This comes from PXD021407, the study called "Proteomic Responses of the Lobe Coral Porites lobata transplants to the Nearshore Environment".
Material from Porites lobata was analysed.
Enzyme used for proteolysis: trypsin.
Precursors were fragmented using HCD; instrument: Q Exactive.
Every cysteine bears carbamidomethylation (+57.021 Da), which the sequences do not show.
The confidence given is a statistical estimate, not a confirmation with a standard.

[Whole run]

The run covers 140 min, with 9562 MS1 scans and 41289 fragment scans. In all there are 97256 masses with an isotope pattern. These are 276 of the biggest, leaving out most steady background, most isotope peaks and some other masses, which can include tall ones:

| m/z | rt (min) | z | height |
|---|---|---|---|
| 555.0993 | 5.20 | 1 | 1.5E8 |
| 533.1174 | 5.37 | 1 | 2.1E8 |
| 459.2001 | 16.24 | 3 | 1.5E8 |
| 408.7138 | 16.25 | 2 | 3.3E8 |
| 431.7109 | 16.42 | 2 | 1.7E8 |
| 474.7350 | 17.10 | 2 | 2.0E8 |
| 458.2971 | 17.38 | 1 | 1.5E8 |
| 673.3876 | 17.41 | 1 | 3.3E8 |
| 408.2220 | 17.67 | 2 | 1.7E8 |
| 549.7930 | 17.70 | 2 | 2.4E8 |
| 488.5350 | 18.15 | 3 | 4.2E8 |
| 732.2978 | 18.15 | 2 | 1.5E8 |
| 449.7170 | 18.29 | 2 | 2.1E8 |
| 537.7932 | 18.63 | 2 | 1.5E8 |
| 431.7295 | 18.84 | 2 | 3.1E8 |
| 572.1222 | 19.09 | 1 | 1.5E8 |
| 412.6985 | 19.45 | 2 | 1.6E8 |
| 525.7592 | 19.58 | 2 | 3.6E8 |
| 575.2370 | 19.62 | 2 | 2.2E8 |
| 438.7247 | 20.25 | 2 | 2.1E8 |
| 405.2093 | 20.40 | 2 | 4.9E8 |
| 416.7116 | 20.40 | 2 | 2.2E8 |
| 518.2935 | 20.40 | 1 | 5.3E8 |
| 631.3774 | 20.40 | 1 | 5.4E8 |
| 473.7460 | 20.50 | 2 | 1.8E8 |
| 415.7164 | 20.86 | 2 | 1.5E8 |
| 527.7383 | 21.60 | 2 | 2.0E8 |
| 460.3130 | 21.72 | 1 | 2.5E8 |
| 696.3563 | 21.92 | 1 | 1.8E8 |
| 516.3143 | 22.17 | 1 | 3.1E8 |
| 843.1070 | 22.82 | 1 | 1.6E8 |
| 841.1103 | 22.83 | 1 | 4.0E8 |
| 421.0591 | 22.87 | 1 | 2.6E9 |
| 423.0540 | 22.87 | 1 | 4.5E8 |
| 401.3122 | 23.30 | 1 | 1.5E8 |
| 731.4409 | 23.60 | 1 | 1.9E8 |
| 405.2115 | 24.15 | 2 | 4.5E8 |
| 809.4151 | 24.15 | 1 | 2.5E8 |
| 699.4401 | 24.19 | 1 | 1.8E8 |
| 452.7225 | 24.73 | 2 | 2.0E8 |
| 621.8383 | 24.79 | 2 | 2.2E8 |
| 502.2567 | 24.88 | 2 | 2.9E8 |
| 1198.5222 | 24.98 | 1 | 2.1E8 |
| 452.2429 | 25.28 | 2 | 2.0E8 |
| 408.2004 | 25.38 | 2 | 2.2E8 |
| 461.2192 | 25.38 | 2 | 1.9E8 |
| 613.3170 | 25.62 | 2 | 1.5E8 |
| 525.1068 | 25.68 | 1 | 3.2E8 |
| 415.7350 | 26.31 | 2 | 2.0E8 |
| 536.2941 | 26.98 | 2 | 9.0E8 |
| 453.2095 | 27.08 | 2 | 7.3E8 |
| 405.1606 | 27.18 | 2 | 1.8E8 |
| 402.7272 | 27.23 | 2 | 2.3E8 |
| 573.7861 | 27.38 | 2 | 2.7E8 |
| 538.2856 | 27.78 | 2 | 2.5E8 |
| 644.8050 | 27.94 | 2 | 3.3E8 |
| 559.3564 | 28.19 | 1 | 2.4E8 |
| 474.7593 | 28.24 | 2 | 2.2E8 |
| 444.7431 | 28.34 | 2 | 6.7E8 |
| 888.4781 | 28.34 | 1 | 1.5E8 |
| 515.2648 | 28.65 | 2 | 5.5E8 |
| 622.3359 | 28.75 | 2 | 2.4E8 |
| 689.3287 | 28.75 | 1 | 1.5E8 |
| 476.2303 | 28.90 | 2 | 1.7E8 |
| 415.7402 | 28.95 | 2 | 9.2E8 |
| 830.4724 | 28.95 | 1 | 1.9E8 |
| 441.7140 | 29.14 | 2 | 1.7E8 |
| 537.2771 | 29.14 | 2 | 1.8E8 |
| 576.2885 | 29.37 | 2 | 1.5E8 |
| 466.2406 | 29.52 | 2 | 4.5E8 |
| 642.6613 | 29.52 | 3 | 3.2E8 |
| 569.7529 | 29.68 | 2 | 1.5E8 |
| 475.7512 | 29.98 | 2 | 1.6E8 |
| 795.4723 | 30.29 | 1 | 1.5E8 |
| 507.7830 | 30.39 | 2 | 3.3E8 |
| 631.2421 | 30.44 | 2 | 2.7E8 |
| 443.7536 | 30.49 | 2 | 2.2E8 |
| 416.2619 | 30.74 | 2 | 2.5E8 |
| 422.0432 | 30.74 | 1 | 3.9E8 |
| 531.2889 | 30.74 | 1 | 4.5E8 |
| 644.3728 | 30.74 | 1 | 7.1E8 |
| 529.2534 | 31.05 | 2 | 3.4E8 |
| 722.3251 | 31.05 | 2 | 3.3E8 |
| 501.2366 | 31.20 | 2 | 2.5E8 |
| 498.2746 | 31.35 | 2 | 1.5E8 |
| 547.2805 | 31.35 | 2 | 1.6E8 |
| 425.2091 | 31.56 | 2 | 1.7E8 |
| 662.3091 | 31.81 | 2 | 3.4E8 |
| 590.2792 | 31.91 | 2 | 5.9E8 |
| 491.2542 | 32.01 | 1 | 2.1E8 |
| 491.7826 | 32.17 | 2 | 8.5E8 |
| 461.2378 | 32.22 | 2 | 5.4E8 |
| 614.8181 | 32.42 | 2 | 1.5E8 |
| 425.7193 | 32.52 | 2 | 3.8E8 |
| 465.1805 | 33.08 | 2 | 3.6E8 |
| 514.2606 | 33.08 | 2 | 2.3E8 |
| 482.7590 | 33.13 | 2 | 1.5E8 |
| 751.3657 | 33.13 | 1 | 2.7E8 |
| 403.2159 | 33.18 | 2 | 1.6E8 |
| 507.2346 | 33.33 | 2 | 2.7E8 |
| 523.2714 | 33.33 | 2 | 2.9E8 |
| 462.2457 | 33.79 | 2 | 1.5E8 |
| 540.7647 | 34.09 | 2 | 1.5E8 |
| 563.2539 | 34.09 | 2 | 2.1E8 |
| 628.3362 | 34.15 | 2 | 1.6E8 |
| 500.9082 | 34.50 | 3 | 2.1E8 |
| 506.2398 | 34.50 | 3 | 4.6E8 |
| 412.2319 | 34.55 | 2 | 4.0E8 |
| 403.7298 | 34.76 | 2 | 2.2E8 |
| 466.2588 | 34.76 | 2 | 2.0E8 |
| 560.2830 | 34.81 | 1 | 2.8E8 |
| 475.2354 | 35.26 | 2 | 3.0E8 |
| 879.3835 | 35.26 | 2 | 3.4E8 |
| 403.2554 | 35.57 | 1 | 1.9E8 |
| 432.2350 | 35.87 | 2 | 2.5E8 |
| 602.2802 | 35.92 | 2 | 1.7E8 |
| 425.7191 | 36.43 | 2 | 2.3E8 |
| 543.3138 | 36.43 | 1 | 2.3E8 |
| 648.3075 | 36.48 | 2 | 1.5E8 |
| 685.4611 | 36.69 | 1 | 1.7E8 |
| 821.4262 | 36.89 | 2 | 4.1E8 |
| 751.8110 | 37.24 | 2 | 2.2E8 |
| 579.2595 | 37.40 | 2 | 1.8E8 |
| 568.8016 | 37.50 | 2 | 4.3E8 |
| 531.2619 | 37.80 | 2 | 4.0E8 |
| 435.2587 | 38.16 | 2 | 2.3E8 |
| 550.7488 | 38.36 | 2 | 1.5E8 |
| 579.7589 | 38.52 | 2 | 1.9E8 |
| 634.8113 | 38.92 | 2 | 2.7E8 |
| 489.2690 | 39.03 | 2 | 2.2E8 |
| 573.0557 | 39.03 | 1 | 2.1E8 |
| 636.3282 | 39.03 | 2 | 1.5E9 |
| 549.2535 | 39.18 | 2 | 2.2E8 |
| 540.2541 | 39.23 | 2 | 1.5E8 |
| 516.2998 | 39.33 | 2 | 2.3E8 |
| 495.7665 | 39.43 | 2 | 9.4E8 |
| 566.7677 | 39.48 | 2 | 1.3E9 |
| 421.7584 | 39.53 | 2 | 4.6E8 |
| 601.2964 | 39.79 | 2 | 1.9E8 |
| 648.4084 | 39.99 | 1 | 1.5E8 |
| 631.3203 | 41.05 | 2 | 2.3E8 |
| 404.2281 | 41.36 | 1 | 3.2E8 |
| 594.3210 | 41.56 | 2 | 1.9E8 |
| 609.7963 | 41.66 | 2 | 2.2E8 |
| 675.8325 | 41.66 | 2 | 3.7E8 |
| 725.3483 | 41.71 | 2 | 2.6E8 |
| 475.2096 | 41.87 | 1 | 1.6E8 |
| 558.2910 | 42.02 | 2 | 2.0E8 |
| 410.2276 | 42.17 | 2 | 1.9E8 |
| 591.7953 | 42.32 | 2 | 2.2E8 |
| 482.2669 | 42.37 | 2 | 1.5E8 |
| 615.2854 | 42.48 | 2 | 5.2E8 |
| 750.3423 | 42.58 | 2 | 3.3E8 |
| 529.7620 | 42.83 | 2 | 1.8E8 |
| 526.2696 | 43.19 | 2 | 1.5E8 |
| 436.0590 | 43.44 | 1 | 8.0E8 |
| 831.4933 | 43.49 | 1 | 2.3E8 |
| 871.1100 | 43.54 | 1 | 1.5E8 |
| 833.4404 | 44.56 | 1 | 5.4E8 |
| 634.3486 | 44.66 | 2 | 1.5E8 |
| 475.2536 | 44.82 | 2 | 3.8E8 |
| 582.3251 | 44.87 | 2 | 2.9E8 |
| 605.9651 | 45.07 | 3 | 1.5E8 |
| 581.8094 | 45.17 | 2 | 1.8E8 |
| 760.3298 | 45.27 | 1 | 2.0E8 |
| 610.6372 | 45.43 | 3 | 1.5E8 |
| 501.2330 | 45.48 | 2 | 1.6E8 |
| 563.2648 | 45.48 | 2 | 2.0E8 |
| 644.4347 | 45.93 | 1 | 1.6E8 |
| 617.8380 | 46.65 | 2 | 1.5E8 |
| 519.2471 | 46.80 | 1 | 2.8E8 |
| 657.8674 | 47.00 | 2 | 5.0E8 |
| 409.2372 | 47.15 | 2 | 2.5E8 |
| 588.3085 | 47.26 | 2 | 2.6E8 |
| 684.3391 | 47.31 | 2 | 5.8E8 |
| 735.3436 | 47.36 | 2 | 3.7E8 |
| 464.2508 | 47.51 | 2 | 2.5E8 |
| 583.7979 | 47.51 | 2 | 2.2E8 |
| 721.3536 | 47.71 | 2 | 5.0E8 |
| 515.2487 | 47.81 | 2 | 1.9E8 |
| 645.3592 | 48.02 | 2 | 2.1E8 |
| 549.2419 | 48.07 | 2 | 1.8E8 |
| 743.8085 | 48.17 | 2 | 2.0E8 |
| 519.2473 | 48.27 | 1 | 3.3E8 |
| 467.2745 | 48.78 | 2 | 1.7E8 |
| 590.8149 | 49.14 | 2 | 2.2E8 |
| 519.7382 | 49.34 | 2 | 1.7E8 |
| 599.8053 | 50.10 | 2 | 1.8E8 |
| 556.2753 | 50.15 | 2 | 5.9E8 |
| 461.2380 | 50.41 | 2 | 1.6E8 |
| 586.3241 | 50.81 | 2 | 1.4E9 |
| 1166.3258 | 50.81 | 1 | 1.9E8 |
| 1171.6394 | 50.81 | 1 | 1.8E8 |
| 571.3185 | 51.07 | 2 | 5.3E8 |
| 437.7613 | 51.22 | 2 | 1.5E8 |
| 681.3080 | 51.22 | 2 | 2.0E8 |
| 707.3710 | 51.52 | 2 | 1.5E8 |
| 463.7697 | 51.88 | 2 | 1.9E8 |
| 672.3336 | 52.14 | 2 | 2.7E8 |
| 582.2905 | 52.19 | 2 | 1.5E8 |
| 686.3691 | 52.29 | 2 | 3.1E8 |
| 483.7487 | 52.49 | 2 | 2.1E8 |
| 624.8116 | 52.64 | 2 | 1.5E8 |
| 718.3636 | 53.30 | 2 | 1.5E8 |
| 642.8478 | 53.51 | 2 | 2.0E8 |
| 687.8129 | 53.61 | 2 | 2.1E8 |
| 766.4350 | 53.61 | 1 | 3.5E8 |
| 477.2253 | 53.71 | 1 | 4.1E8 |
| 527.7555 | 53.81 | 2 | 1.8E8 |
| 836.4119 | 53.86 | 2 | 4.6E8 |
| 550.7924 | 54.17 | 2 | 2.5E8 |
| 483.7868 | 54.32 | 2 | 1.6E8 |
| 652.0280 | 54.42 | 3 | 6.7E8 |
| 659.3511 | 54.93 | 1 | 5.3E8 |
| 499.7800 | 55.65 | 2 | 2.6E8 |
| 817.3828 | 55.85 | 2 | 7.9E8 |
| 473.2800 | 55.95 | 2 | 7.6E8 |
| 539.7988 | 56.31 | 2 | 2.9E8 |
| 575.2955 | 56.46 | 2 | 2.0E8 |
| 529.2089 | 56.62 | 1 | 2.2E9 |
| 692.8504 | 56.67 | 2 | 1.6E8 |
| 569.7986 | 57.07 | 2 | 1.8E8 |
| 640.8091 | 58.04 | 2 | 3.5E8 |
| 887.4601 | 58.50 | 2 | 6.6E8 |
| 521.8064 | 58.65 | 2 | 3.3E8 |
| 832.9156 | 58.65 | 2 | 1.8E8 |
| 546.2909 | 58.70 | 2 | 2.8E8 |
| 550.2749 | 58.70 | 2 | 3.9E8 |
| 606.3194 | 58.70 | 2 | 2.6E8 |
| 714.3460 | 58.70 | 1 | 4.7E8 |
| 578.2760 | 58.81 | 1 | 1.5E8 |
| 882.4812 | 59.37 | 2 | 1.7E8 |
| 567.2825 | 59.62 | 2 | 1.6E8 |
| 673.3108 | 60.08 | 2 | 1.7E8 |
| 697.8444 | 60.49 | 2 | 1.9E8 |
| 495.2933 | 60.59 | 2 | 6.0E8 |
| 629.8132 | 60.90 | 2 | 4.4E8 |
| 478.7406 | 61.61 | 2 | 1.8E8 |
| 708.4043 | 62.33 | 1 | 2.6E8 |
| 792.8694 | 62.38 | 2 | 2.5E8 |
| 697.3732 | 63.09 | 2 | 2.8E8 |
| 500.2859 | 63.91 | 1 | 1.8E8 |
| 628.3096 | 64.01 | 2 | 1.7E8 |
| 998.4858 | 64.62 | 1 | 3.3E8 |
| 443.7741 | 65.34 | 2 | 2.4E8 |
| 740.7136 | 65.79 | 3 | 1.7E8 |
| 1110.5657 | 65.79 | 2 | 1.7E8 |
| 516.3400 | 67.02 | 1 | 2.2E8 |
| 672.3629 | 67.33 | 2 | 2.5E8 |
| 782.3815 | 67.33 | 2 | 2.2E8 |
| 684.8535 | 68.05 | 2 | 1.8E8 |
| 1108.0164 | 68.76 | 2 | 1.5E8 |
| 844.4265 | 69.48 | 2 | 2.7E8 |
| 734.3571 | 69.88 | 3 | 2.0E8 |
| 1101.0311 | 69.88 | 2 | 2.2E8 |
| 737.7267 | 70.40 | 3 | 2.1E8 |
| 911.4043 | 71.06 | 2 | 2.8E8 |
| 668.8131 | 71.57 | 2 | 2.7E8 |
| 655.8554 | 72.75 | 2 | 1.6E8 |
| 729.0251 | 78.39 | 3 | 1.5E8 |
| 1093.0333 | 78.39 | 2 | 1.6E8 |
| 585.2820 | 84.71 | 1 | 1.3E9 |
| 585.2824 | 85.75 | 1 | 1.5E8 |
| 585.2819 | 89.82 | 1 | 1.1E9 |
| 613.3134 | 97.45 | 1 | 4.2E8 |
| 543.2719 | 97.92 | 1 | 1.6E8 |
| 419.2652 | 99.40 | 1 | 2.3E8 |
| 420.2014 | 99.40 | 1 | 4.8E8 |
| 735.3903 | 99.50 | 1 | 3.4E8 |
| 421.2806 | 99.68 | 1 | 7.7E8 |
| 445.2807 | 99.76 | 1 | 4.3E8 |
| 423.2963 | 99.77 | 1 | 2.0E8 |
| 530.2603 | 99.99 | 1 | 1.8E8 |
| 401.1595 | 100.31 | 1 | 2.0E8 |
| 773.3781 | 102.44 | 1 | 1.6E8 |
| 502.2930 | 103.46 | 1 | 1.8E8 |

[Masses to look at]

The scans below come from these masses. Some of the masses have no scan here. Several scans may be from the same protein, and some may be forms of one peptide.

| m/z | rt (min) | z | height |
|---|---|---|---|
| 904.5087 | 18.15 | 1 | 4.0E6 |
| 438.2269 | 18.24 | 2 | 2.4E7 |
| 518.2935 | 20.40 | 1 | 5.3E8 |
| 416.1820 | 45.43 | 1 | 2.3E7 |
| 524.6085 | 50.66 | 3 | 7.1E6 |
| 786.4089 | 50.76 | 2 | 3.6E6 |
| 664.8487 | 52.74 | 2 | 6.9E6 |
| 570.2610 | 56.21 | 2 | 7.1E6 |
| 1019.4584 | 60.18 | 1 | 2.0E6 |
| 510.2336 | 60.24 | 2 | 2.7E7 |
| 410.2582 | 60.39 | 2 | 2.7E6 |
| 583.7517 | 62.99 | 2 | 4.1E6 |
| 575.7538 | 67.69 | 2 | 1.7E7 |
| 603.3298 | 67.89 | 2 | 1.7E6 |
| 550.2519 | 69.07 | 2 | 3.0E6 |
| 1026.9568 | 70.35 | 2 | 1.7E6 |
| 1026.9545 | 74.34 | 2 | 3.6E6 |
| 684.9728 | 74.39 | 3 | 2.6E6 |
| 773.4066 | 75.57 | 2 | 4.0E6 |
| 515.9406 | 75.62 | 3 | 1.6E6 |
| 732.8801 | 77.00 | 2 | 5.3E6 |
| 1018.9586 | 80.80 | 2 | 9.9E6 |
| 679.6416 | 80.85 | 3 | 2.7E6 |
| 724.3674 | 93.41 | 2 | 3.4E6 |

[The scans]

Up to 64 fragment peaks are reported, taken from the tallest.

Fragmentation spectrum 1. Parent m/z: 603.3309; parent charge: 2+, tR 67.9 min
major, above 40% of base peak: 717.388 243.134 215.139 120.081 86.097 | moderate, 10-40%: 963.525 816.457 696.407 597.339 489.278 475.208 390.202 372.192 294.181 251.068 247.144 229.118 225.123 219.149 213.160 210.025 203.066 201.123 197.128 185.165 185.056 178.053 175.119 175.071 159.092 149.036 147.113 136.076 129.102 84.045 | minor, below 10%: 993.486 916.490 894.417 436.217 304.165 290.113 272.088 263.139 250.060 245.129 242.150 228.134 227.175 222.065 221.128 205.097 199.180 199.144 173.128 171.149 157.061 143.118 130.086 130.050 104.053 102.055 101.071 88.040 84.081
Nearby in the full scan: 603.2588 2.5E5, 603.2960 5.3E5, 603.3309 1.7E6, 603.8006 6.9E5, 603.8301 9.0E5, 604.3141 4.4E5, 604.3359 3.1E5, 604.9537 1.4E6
Fragment annotation: imm F (120.081), imm L/I (86.097), b6 (717.388), a2 (215.139), b2 (243.134), y7 (816.457), int. VL-CO (185.165), int. FV-CO (219.149), y8 (963.525), int. VL (213.160), b3 (390.202), b3-H2O (372.192), y1 (175.119), int. FV (247.144), int. SL (201.123), int. LD (229.118), imm E-H2O (84.045), b2-H2O (225.123), a1 (102.055), int. SL-CO (173.128), imm D (88.040)
First choice: ELFVLDNSLR (very strong)

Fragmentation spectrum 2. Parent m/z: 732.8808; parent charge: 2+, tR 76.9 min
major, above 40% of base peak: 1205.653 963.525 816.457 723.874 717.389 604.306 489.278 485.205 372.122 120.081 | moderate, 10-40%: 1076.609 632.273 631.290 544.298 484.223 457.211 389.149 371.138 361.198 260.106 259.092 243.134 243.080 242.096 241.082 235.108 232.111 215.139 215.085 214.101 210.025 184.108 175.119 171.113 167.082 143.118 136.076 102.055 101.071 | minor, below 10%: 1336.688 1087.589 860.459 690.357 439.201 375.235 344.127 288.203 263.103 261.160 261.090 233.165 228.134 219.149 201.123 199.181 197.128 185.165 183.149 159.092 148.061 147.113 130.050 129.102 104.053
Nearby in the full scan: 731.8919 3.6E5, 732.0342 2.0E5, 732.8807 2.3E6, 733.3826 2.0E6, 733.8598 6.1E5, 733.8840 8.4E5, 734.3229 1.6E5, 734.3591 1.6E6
Compared with scan 1, the neutral mass is about 259.10 Da heavier. The peaks in common include scan 1's y1, y7 and y8.
Fragment annotation: y7 (816.457), y8 (963.525), y6 (717.389), precursor-H2O^2 (723.874), imm F (120.081), b3-NH3 (372.122), y4 (489.278), y5 (604.306), b4-NH3 (485.205), y10 (1205.653), y9 (1076.609), b3 (389.149), b2-NH3 (243.080), b3-H2O (371.138), b2 (260.106), a2 (232.111), b2-H2O (242.096), y1 (175.119), imm E (102.055), b4-H2O (484.223), int. EL (243.134), b5-NH3 (632.273), int. EL-CO (215.139), a1 (101.071), b5-H2O (631.290), int. LF (261.160), imm M (104.053), y2 (288.203), int. ME (261.090), y3 (375.235), int. LF-CO (233.165), int. SL (201.123), y11 (1336.688)
First choice: QMELFVLDNSLR (very strong)

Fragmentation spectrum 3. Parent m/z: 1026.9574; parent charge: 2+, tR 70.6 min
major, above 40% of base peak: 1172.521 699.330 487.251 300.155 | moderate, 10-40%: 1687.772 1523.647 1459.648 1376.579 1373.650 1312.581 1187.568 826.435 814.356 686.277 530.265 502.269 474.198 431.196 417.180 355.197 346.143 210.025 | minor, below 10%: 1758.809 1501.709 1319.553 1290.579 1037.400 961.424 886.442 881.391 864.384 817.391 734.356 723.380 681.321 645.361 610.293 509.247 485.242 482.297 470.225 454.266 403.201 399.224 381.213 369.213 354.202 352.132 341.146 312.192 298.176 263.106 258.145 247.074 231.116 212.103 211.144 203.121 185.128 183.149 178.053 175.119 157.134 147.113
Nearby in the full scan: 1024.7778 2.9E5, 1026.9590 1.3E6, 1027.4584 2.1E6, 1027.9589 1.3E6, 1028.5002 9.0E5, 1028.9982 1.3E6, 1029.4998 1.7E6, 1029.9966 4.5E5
Fragment annotation: y4 (487.251), y6 (699.330), y10 (1172.521), b3 (300.155), y13 (1523.647), y12 (1376.579), b4 (431.196), y13-CH4SO (1459.648), y12-CH4SO (1312.581), b5 (530.265), int. PNFDPD (686.277), int. DMV (346.143), y7 (814.356), int. PNFD (474.198), a5 (502.269), int. DM (247.074), a4 (403.201), b8-CH4SO (817.391), b8 (881.391), a2 (157.134), int. PN (212.103), b2 (185.128), int. PNE (341.146), int. MV-CO (203.121), int. FGM(ox) (352.132), b7 (734.356), y4-NH3 (470.225), y8 (961.424), y11 (1319.553), y1 (147.113), y6-H2O (681.321), int. MV (231.116), b12-CH4SO (1290.579), y2-H2O (258.145)
First choice: ALDMVFGM(ox)PNFDPDPNEK (very strong)

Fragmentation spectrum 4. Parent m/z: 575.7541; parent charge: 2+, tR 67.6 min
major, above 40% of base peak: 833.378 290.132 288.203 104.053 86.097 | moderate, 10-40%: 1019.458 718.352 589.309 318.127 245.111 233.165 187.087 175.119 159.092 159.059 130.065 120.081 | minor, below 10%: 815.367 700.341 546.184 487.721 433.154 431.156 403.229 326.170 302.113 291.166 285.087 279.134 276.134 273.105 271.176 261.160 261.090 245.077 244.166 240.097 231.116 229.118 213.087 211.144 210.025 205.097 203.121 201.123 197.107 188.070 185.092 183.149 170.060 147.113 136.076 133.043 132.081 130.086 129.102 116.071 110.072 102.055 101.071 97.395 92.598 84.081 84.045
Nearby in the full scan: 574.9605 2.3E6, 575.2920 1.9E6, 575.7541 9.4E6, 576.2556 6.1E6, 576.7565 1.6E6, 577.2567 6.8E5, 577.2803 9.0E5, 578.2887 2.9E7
Fragment annotation: imm M (104.053), a2 (290.132), y2 (288.203), y6 (833.378), imm L/I (86.097), imm W (159.092), y5 (718.352), y7 (1019.458), b2 (318.127), y1 (175.119), y4 (589.309), int. WD (302.113), y3 (403.229), b3 (433.154), y5-H2O (700.341), int. DE (245.077), int. WDE (431.156), y2-NH3 (271.176), imm E-H2O (84.045), imm E (102.055), y6-H2O (815.367), int. DL (229.118), int. DEWD (546.184), int. DL-CO (201.123)
First choice: MWDEWDLR (very strong)

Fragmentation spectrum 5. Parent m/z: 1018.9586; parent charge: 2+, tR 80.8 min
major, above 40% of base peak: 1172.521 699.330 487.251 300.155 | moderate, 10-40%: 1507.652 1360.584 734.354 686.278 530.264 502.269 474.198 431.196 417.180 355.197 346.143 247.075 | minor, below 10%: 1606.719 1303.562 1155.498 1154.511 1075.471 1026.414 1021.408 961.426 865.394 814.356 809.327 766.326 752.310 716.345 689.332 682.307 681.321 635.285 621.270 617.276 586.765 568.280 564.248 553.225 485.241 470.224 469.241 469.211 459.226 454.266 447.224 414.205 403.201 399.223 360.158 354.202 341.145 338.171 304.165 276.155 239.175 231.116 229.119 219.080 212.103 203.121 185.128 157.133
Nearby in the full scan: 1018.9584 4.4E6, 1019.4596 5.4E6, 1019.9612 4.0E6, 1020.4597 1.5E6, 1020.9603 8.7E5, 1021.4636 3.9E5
Against scan 3, the neutral mass is about 16.00 Da lighter. The peaks in common include that scan's b4, b5, b7, y4, y6, y7, y8 and y10. Shifted by that mass: scan 3's b8 to 865.394, y11 to 1303.562, y12 to 1360.584, y13 to 1507.652.
Fragment annotation: y4 (487.251), y10 (1172.521), y6 (699.330), b3 (300.155), y13 (1507.652), y12 (1360.584), b4 (431.196), int. PNFDPD (686.278), int. DMV (346.143), int. PNFD (474.198), b5 (530.264), int. DM (247.075), a5 (502.269), b7 (734.354), y11 (1303.562), y7 (814.356), b2 (185.128), a4 (403.201), int. PN (212.103), y10-NH3 (1155.498), a2 (157.133), int. PNE (341.145), int. MV (231.116), b8 (865.394), int. MV-CO (203.121), int. PDPNE (553.225), y8 (961.426), y14 (1606.719), y10^2 (586.765), int. LDM (360.158), y6-H2O (681.321), int. VFG (304.165), y4-H2O (469.241), y4-NH3 (470.224), int. DM-CO (219.080), y2 (276.155), y9 (1075.471), b7-H2O (716.345), y6-NH3 (682.307), int. LD (229.119), int. LDMV (459.226), y10-H2O (1154.511)
First choice: ALDMVFGMPNFDPDPNEK (very strong)

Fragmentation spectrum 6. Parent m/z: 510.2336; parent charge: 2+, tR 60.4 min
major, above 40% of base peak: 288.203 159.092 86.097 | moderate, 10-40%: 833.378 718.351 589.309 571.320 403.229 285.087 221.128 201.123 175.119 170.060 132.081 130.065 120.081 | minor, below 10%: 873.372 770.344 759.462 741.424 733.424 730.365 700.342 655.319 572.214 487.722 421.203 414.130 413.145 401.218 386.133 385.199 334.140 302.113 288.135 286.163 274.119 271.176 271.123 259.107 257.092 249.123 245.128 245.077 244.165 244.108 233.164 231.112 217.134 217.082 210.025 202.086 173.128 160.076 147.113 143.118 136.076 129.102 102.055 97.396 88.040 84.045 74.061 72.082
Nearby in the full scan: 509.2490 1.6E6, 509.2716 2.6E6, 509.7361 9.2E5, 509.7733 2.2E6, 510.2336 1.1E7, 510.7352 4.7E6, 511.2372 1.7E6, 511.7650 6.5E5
Compared with scan 4, the neutral mass is about 131.04 Da lighter. The peaks in common include scan 4's y1, y2, y3, y4, y5 and y6. Shifted by that mass: that scan's b3 to 302.113 (b2 here).
Fragment annotation: y2 (288.203), imm W (159.092), imm L/I (86.097), y1 (175.119), y5 (718.351), y6 (833.378), y3 (403.229), y4 (589.309), b2 (302.113), imm E (102.055), int. DE-CO (217.082), y2-NH3 (271.176), y5-H2O (700.342), imm D (88.040), imm E-H2O (84.045), int. DE (245.077), b3-H2O (413.145), a2 (274.119)
First choice: WDEWDLR (very strong)

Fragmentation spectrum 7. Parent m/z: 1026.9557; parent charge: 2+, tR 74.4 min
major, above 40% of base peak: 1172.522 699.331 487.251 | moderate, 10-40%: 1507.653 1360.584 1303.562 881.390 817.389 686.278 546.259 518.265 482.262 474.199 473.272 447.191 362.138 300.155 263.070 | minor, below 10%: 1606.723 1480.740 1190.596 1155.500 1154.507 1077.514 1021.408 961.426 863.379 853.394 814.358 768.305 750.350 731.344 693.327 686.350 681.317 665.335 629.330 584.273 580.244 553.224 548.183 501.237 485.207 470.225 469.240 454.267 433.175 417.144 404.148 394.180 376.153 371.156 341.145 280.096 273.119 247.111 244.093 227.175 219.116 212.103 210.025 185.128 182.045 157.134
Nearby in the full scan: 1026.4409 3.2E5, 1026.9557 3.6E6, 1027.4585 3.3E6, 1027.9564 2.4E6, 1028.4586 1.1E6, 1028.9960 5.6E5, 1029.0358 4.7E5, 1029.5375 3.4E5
The same precursor as scan 3, but 4 min later. A modification may sit on another residue here, which would move the fragments between the two sites. Recurring here: scan 3's b2, b3, b8, y4, y6, y7, y8 and y10.
Fragment annotation: y4 (487.251), y10 (1172.522), y6 (699.331), y12 (1360.584), y13 (1507.653), int. DM(ox) (263.070), b4 (447.191), a5 (518.265), b3 (300.155), int. PNFDPD (686.278), int. DM(ox)V (362.138), b5 (546.259), b8-CH4SO (817.389), b8 (881.390), int. PNFD (474.199), b5-CH4SO (482.262), y11 (1303.562), y7 (814.358), b6-CH4SO (629.330), b7 (750.350), int. LDM(ox) (376.153), y5-H2O (584.273), int. PNE (341.145), y10-NH3 (1155.500), int. PN (212.103), int. NE (244.093), int. M(ox)V (247.111), b7-CH4SO (686.350), y8 (961.426), y14 (1606.723), int. M(ox)V-CO (219.116), int. M(ox)VF (394.180), y4-H2O (469.240), a2 (157.134), b8-H2O (863.379), b2 (185.128), y6-H2O (681.317), int. PDPNE (553.224), y4-NH3 (470.225), b6 (693.327), a6 (665.335), a8 (853.394), y10-H2O (1154.507)
First choice: ALDM(ox)VFGMPNFDPDPNEK (very strong)

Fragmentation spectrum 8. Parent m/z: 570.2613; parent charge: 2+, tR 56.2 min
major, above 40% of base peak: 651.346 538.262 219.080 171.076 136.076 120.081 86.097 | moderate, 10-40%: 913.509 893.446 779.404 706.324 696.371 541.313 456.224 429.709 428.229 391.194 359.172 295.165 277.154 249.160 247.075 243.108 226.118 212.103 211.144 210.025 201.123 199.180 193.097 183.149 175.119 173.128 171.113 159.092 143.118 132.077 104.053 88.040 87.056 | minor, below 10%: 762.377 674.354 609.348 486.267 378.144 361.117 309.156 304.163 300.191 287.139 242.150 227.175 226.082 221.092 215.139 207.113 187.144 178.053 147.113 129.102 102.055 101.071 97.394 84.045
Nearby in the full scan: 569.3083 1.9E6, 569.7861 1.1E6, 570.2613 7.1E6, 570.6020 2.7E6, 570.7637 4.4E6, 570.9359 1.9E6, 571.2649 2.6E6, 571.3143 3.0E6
Fragment annotation: imm L/I (86.097), a2 (219.080), y4 (538.262), y5 (651.346), imm F (120.081), y1 (175.119), y3 (391.194), y7 (893.446), a1 (88.040), b2 (247.075), int. NQ (243.108), y6 (779.404), imm N (87.056), imm M (104.053), y2-NH3 (287.139), imm Q (101.071), imm E-H2O (84.045), b3 (361.117), imm E (102.055), int. QL (242.150), y2 (304.163), y6-NH3 (762.377)
First choice: DMNQLFSER (very strong)

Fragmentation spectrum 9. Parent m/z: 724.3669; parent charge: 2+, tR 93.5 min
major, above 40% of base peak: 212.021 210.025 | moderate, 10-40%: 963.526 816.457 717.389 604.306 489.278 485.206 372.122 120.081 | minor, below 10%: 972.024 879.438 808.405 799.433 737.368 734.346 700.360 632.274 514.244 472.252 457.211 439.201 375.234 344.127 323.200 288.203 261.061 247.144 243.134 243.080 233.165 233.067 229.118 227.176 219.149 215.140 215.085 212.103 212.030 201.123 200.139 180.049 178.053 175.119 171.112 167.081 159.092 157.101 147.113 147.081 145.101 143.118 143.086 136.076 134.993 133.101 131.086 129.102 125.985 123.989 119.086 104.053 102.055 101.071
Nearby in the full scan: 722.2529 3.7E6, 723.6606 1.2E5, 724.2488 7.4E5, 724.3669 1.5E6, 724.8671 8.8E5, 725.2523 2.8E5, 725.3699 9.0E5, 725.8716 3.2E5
Relative to scan 2, this peptide measures about 17.03 Da lighter. Recurring here: that scan's y1, y2, y3, y4, y5, y6, y7 and y8. Moved by the same mass: that scan's b2 to 243.080, b3 to 372.122.
Fragment annotation: y6 (717.389), b3 (372.122), y7 (816.457), b4 (485.206), y8 (963.526), imm F (120.081), y5 (604.306), y4 (489.278), a4 (457.211), b2 (243.080), b5 (632.274), y1 (175.119), imm E (102.055), int. EL (243.134), a2 (215.085), imm M (104.053), int. FV-CO (219.149), a3 (344.127), int. FV (247.144), y3 (375.234), int. EL-CO (215.140), y7-NH3 (799.433), y6-NH3 (700.360), imm Q (101.071), int. SL (201.123), int. LD (229.118), y2 (288.203), y4-NH3 (472.252)
First choice: (pyro)-QMELFVLDNSLR (very strong)

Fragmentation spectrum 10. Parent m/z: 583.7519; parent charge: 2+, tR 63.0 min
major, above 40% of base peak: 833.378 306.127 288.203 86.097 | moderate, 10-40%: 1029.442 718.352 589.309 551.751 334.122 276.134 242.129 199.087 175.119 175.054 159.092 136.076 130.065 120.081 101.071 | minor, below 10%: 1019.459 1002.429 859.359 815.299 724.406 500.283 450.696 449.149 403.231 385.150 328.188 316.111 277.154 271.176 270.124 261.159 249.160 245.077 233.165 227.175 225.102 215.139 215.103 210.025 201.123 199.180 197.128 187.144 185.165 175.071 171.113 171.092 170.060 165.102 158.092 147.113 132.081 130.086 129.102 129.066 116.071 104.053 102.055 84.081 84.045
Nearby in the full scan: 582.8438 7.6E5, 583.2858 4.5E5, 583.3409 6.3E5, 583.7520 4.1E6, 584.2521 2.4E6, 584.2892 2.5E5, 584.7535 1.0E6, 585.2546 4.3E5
Against scan 4, the neutral mass is about 16.00 Da heavier. Recurring here: that scan's y1, y2, y3, y4, y5, y6 and y7. Shifted by that mass: that scan's b2 to 334.122, b3 to 449.149.
Fragment annotation: y2 (288.203), imm L/I (86.097), y6 (833.378), a2 (306.127), y1 (175.119), y5 (718.352), precursor-CH4SO^2 (551.751), y4 (589.309), b2 (334.122), imm W (159.092), y7 (1019.459), y3 (403.231), imm E-H2O (84.045), imm M (104.053), b2-CH4SO (270.124), b3 (449.149), b6-CH4SO (815.299), imm E (102.055), y7-NH3 (1002.429), b3-CH4SO (385.150), y1-NH3 (158.092), y2-NH3 (271.176), b2-H2O (316.111), int. DE (245.077)
First choice: M(ox)WDEWDLR (very strong)

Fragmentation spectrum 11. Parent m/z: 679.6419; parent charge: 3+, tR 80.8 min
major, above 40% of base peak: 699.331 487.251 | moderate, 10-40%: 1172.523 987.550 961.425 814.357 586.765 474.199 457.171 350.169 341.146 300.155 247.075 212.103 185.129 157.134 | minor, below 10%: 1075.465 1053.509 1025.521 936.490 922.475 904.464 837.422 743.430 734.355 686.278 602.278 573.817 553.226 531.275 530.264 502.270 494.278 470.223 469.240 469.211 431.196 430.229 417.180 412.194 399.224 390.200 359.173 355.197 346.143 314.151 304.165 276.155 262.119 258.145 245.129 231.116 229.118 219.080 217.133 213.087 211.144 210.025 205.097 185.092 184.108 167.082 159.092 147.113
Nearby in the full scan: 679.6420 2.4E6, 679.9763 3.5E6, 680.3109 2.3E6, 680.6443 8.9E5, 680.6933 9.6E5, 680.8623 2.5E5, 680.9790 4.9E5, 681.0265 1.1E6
The same neutral mass as scan 5, in a different charge state and at about the same time. The peaks in common include scan 5's y2, y4, y6, y7, y8, y9, y10 and y10^2.
Fragment annotation: y4 (487.251), y6 (699.331), int. PNFD (474.199), int. PN (212.103), b3 (300.155), a2 (157.134), y10^2 (586.765), y6^2 (350.169), y10 (1172.523), b2 (185.129), y7 (814.357), int. DM (247.075), int. PNE (341.146), y8 (961.425), int. PNFDPD (686.278), int. DMV (346.143), int. DP (213.087), int. PNF (359.173), b4 (431.196), int. VFG (304.165), y2 (276.155), y4-NH3 (470.223), y5 (602.278), int. DP-CO (185.092), int. PDPNE (553.226), int. PN-CO (184.108), int. FG (205.097), int. DM-CO (219.080), b7 (734.355), y9 (1075.465), y1 (147.113), y2-H2O (258.145), a5 (502.270), int. LD (229.118), int. NF (262.119), b5 (530.264), y4-H2O (469.240), int. MV (231.116), y3 (390.200)
First choice: ALDMVFGMPNFDPDPNEK (very strong)

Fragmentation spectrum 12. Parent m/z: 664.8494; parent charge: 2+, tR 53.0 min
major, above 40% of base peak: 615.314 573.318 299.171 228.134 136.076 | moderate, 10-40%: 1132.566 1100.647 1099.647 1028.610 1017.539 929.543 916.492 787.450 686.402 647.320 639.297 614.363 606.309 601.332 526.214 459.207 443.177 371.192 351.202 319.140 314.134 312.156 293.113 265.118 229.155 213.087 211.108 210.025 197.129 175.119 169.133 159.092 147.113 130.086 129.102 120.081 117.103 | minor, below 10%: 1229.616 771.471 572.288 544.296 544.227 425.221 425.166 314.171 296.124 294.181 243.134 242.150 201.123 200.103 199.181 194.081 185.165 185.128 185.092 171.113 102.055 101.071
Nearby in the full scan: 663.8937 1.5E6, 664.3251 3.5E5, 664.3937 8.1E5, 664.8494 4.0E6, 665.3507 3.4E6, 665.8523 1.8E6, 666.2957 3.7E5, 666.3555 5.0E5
Fragment annotation: -
First choice: not identified

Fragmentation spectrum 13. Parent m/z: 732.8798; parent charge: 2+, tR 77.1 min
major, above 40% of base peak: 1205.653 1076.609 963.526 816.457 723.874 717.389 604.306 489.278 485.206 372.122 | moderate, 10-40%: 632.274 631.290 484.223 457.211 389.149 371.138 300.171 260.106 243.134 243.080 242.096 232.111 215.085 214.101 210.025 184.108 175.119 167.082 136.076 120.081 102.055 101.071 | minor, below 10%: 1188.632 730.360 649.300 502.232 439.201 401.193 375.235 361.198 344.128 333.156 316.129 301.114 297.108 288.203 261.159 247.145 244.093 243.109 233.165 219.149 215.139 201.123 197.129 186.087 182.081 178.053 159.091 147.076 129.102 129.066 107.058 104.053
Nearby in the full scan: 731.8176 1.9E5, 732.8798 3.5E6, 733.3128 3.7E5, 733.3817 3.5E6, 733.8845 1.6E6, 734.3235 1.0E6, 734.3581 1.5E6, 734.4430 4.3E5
The same precursor as scan 2 and at about the same time. The peaks in common include that scan's y3, y4, y5, y6, y7, y8, y9 and y10.
Fragment annotation: y6 (717.389), y7 (816.457), y8 (963.526), precursor-H2O^2 (723.874), b3-NH3 (372.122), y4 (489.278), y10 (1205.653), y9 (1076.609), b4-NH3 (485.206), y5 (604.306), imm F (120.081), b3 (389.149), b2-NH3 (243.080), b2-H2O (242.096), b2 (260.106), b3-H2O (371.138), a2 (232.111), y1 (175.119), b4-H2O (484.223), imm E (102.055), b5-NH3 (632.274), int. EL (243.134), a1 (101.071), b5-H2O (631.290), int. EL-CO (215.139), int. LF (261.159), b4 (502.232), b6-H2O (730.360), y3 (375.235), int. FV-CO (219.149), int. LF-CO (233.165), y2 (288.203), b5 (649.300), int. SL (201.123), imm M (104.053), y10-NH3 (1188.632), int. FV (247.145)
First choice: QMELFVLDNSLR (very strong)

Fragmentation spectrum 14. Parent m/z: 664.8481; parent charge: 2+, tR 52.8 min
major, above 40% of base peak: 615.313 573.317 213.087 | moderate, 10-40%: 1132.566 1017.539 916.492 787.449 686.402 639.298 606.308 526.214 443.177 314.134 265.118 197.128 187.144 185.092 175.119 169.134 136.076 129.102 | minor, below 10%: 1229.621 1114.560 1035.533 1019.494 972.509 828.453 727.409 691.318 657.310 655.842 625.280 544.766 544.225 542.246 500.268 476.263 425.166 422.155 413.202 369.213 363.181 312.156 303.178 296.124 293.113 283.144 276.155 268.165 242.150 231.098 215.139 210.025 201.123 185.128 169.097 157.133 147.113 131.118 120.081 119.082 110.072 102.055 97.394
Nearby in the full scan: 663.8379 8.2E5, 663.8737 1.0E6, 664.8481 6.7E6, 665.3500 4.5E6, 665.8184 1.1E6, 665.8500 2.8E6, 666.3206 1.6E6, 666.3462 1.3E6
Fragment annotation: -
First choice: no peptide assigned

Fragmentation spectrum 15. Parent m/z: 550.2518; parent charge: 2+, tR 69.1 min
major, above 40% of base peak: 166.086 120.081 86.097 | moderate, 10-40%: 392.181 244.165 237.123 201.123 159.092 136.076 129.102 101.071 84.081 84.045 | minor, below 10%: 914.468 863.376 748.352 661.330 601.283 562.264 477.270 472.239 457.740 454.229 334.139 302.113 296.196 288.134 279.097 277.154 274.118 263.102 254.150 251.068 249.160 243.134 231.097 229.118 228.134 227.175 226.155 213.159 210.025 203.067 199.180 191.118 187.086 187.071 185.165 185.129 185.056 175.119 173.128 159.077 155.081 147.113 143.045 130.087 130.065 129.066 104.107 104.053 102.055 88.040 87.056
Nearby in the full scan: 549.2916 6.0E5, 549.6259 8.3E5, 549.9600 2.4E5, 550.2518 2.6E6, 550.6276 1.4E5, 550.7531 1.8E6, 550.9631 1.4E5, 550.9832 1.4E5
Fragment annotation: imm F (120.081), y1 (166.086), imm L/I (86.097), imm E-H2O (84.045), y2 (237.123), imm K-NH3 (84.081), int. FD (263.102), b5 (601.283), a1 (88.040), b4 (472.239), b4-H2O (454.229), b7 (863.376), imm E (102.055), int. DA-CO (159.077), int. LE (243.134), b6 (748.352), y3-H2O (334.139), int. DA (187.071), a2 (203.067)
First choice: DDKLEFDAF (very strong)

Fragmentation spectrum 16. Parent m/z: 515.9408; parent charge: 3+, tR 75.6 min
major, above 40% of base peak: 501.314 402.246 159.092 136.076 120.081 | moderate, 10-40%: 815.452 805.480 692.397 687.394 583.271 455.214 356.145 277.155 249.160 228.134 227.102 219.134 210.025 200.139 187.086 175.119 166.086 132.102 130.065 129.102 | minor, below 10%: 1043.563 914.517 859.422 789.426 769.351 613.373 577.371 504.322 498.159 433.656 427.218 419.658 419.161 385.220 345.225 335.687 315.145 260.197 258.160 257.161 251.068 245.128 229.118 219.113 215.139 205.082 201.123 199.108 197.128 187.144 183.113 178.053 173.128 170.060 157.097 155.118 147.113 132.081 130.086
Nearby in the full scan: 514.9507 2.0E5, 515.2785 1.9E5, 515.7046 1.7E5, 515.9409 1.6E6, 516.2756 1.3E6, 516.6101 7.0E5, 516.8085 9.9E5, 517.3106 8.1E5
Fragment annotation: y4 (402.246), imm W (159.092), imm Y (136.076), y5 (501.314), a2 (249.160), int. PEE (356.145), int. PE (227.102), y1 (175.119), int. VGA (228.134), int. VG-CO (129.102), y6 (687.394), y8 (815.452), int. PEEV (455.214), int. PEEVGA (583.271), b2 (277.155), int. PE-CO (199.108), int. EV-CO (201.123), int. EV (229.118), y3 (345.225), y10 (1043.563), y2-NH3 (257.161), b8 (859.422), y6-NH3^2 (335.687), y9 (914.517), y4-NH3 (385.220), int. GAW (315.145), int. VG (157.097)
First choice: YLPEEVGAWVGAVR (very strong)

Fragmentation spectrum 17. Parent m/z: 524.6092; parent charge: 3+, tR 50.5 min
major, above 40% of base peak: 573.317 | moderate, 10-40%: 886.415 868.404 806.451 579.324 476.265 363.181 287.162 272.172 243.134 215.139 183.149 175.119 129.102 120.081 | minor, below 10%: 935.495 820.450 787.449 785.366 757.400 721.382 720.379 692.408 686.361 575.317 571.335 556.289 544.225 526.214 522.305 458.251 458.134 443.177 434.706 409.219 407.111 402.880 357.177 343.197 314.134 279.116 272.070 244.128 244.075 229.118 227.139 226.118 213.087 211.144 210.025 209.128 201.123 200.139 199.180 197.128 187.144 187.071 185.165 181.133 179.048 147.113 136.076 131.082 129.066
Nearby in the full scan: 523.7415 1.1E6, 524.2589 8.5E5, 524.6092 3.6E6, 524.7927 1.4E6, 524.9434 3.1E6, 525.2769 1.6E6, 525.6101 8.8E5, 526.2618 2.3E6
Fragment annotation: -
First choice: no confident match

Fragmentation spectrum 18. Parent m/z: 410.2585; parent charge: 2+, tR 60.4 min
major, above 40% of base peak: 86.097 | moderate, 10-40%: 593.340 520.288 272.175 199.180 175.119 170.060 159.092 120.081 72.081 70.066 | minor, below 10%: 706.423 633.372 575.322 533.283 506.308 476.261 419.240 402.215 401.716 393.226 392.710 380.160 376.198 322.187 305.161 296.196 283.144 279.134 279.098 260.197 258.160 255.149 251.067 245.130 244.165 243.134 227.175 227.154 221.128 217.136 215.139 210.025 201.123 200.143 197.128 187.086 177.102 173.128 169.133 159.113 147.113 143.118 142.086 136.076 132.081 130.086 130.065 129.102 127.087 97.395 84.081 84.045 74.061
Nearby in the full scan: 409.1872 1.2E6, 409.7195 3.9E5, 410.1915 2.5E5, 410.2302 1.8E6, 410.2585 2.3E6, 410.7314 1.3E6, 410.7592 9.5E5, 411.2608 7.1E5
Fragment annotation: imm L/I (86.097), a2 (199.180), y5 (593.340), y1 (175.119), imm F (120.081), b2 (227.175), y3 (393.226), y4 (506.308), int. LS-CO (173.128), y6 (706.423), int. LS (201.123), y3-NH3 (376.198), b3-H2O (296.196), y2 (322.187), y2-NH3 (305.161)
First choice: LLSIAFR (very strong)

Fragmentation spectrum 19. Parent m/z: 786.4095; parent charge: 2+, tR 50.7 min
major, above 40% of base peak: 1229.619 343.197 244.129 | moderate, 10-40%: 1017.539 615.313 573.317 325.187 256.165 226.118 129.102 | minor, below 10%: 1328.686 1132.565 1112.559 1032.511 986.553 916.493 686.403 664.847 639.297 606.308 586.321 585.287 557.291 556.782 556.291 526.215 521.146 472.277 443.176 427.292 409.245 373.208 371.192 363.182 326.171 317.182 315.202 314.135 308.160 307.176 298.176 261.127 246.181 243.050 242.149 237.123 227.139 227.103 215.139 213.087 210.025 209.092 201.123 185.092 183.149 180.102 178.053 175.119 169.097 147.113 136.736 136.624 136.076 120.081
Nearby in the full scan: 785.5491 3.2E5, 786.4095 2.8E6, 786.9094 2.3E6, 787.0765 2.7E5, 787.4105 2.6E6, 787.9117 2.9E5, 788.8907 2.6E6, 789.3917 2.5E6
Fragment annotation: -
First choice: unassigned

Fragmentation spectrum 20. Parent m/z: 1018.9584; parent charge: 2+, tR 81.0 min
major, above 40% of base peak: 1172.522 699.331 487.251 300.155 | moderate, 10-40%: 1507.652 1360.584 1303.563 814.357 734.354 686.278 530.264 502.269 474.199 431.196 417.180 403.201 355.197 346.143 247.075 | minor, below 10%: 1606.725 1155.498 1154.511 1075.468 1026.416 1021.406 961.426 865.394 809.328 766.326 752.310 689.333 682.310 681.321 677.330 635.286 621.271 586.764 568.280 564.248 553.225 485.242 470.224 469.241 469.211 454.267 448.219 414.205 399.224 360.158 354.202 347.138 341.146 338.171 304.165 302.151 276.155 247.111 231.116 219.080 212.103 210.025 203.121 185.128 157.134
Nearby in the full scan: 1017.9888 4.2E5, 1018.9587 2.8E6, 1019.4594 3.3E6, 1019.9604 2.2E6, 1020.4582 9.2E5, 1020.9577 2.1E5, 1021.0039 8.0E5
The same precursor as scan 5 and at about the same time. The peaks in common include that scan's y8, y9, y10, y10^2, y11, y12, y13 and y14.
Fragment annotation: y10 (1172.522), y4 (487.251), y6 (699.331), b3 (300.155), y13 (1507.652), y12 (1360.584), b4 (431.196), int. PNFDPD (686.278), int. DMV (346.143), int. PNFD (474.199), b5 (530.264), int. DM (247.075), b7 (734.354), a5 (502.269), y11 (1303.563), a4 (403.201), y7 (814.357), b2 (185.128), int. PNE (341.146), int. MV (231.116), int. PN (212.103), a2 (157.134), y10-NH3 (1155.498), b8 (865.394), y14 (1606.725), int. MV-CO (203.121), int. PDPNE (553.225), y8 (961.426), y2 (276.155), int. VFG (304.165), int. LDM (360.158), y6-H2O (681.321), y4-H2O (469.241), y6-NH3 (682.310), y10^2 (586.764), y10-H2O (1154.511), y9 (1075.468), y4-NH3 (470.224), int. DM-CO (219.080), b6 (677.330)
First choice: ALDMVFGMPNFDPDPNEK (very strong)

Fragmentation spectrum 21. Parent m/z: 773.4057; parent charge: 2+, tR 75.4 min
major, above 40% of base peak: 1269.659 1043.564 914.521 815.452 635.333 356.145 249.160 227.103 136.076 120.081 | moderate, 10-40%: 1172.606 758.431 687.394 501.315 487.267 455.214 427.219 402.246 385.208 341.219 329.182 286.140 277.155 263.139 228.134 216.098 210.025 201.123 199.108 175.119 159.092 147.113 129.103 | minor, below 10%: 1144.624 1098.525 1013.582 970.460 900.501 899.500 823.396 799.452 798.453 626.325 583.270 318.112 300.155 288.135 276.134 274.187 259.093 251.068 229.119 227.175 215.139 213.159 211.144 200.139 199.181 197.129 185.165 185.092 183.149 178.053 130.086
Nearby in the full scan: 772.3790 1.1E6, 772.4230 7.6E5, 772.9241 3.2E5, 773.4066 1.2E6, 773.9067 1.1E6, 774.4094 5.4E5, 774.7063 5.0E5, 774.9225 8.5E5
Same neutral mass as scan 16, in a different charge state and at about the same time. Shared peaks include scan 16's b2, y1, y4, y5, y6, y8, y9 and y10.
Fragment annotation: y8 (815.452), y12^2 (635.333), int. PE (227.103), int. PEE (356.145), imm Y (136.076), a2 (249.160), y10 (1043.564), y12 (1269.659), y9 (914.521), int. PE-CO (199.108), int. PEEV (455.214), y6 (687.394), y4 (402.246), y7 (758.431), y5 (501.315), y1 (175.119), y11 (1172.606), b2 (277.155), imm W (159.092), int. EVG (286.140), int. VGA (228.134), int. EV-CO (201.123), y12-H2O^2 (626.325), int. LP (211.144), int. EV (229.119), y2 (274.187), int. PEEVGA (583.270), int. LP-CO (183.149), int. EE (259.093)
First choice: YLPEEVGAWVGAVR (very strong)
Further peaks fit a co-eluting peptide: TNLAMITPTIPGWK (2+, m/z 771.92): y1 (147.113), b2 (216.098), b3 (329.182), y4 (487.267), y7 (798.453), y8 (899.500)

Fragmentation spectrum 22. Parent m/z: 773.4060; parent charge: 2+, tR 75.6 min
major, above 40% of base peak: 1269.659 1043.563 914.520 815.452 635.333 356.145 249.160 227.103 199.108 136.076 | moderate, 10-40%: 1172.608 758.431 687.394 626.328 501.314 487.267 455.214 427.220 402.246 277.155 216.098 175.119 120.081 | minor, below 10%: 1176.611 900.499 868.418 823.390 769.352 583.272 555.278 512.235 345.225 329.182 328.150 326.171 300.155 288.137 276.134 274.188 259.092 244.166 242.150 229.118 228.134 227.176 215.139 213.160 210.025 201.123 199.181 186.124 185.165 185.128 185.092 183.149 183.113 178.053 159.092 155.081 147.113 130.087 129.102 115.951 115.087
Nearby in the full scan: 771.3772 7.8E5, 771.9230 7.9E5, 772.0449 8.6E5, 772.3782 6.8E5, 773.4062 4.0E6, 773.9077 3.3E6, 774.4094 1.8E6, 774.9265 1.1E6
The same precursor as scan 21 and at about the same time. The peaks in common include scan 21's y6, y7, y8, y9, y10, y11, y12 and y12^2.
Fragment annotation: y8 (815.452), y12^2 (635.333), int. PEE (356.145), int. PE (227.103), a2 (249.160), imm Y (136.076), y12 (1269.659), y10 (1043.563), y9 (914.520), int. PE-CO (199.108), y6 (687.394), int. PEEV (455.214), y4 (402.246), y7 (758.431), y11 (1172.608), y5 (501.314), y1 (175.119), b2 (277.155), y12-H2O^2 (626.328), int. PEEVGA (583.272), int. EV-CO (201.123), imm W (159.092), int. VGA (228.134), y2 (274.188), int. EE (259.092), y3 (345.225), int. EV (229.118), int. PEEVG (512.235)
First choice: YLPEEVGAWVGAVR (very strong)

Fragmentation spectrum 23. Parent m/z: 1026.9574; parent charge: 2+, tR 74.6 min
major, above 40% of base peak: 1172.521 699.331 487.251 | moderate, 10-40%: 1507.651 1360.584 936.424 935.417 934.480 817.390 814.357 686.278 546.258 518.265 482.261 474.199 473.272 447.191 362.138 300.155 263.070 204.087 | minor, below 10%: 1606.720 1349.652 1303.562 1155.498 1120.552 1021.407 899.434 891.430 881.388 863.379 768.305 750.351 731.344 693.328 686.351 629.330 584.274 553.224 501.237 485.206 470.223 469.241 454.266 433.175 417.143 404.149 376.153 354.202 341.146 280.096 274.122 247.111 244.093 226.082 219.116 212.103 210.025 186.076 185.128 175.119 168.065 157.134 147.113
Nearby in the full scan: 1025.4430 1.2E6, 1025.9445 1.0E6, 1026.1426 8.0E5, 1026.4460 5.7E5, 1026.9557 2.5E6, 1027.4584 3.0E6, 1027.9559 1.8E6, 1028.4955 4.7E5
The same precursor as scan 3, but 4 min later. A modification may sit on another residue here, which would move the fragments between the two sites. Shared peaks include scan 3's b2, b3, b8, y1, y4, y6, y7 and y10.
Fragment annotation: y4 (487.251), y10 (1172.521), y6 (699.331), y12 (1360.584), y13 (1507.651), b4 (447.191), int. DM(ox) (263.070), b3 (300.155), a5 (518.265), int. PNFDPD (686.278), int. DM(ox)V (362.138), b8-CH4SO (817.390), b5 (546.258), b5-CH4SO (482.261), int. PNFD (474.199), y7 (814.357), b8 (881.388), y11 (1303.562), int. NE (244.093), int. LDM(ox) (376.153), int. PNE (341.146), b6-CH4SO (629.330), y10-NH3 (1155.498), int. PN (212.103), b7 (750.351), int. M(ox)V (247.111), a2 (157.134), b6 (693.328), b8-H2O (863.379), b7-CH4SO (686.351), y4-H2O (469.241), int. M(ox)V-CO (219.116), b2 (185.128), y4-NH3 (470.223), int. PDPNE (553.224), y14 (1606.720), int. NE-H2O (226.082), y1 (147.113)
First choice: ALDM(ox)VFGMPNFDPDPNEK (very strong)

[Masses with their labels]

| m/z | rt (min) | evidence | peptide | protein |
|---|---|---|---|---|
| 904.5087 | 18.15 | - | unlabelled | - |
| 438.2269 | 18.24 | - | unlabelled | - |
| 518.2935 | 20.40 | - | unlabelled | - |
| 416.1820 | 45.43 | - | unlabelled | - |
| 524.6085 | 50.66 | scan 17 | unlabelled | - |
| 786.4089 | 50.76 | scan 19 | unlabelled | - |
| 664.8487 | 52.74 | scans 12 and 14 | unlabelled | - |
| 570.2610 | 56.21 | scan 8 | DMNQLFSER | EF-hand domain-containing protein (A0ABN8PLS8) |
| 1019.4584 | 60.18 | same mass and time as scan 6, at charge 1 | WDEWDLR | EF-hand domain-containing protein (A0ABN8PLS8) |
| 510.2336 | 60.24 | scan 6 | WDEWDLR | EF-hand domain-containing protein (A0ABN8PLS8) |
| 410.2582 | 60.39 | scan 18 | LLSIAFR | EF-hand domain-containing protein (A0ABN8PLS8) |
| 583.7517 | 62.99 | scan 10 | M(ox)WDEWDLR | EF-hand domain-containing protein (A0ABN8PLS8) |
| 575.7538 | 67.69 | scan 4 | MWDEWDLR | EF-hand domain-containing protein (A0ABN8PLS8) |
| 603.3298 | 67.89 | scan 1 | ELFVLDNSLR | EF-hand domain-containing protein (A0ABN8PLS8) |
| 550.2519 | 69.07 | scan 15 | DDKLEFDAF | EF-hand domain-containing protein (A0ABN8PLS8) |
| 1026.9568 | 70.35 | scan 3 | ALDMVFGM(ox)PNFDPDPNEK | EF-hand domain-containing protein (A0ABN8PLS8) |
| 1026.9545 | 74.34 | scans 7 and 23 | ALDM(ox)VFGMPNFDPDPNEK | EF-hand domain-containing protein (A0ABN8PLS8) |
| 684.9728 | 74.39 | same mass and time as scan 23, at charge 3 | ALDM(ox)VFGMPNFDPDPNEK | EF-hand domain-containing protein (A0ABN8PLS8) |
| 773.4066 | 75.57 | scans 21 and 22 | YLPEEVGAWVGAVR | EF-hand domain-containing protein (A0ABN8PLS8) |
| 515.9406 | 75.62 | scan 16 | YLPEEVGAWVGAVR | EF-hand domain-containing protein (A0ABN8PLS8) |
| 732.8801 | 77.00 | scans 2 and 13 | QMELFVLDNSLR | EF-hand domain-containing protein (A0ABN8PLS8) |
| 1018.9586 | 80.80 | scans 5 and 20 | ALDMVFGMPNFDPDPNEK | EF-hand domain-containing protein (A0ABN8PLS8) |
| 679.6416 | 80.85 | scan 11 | ALDMVFGMPNFDPDPNEK | EF-hand domain-containing protein (A0ABN8PLS8) |
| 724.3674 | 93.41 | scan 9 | (pyro)-QMELFVLDNSLR | EF-hand domain-containing protein (A0ABN8PLS8) |

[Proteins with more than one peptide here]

- Scans 1, 2, 3, 4, 5, 6, 7, 8, 9, 10, 11, 13, 15, 16, 18, 20, 21, 22 and 23: 9 peptides of EF-hand domain-containing protein (PLOB_00045306, A0ABN8PLS8). These scans cover residues 465-472, 477-485, 542-548, 587-598, 713-721, 780-793 and 899-916 of its 1122 residues.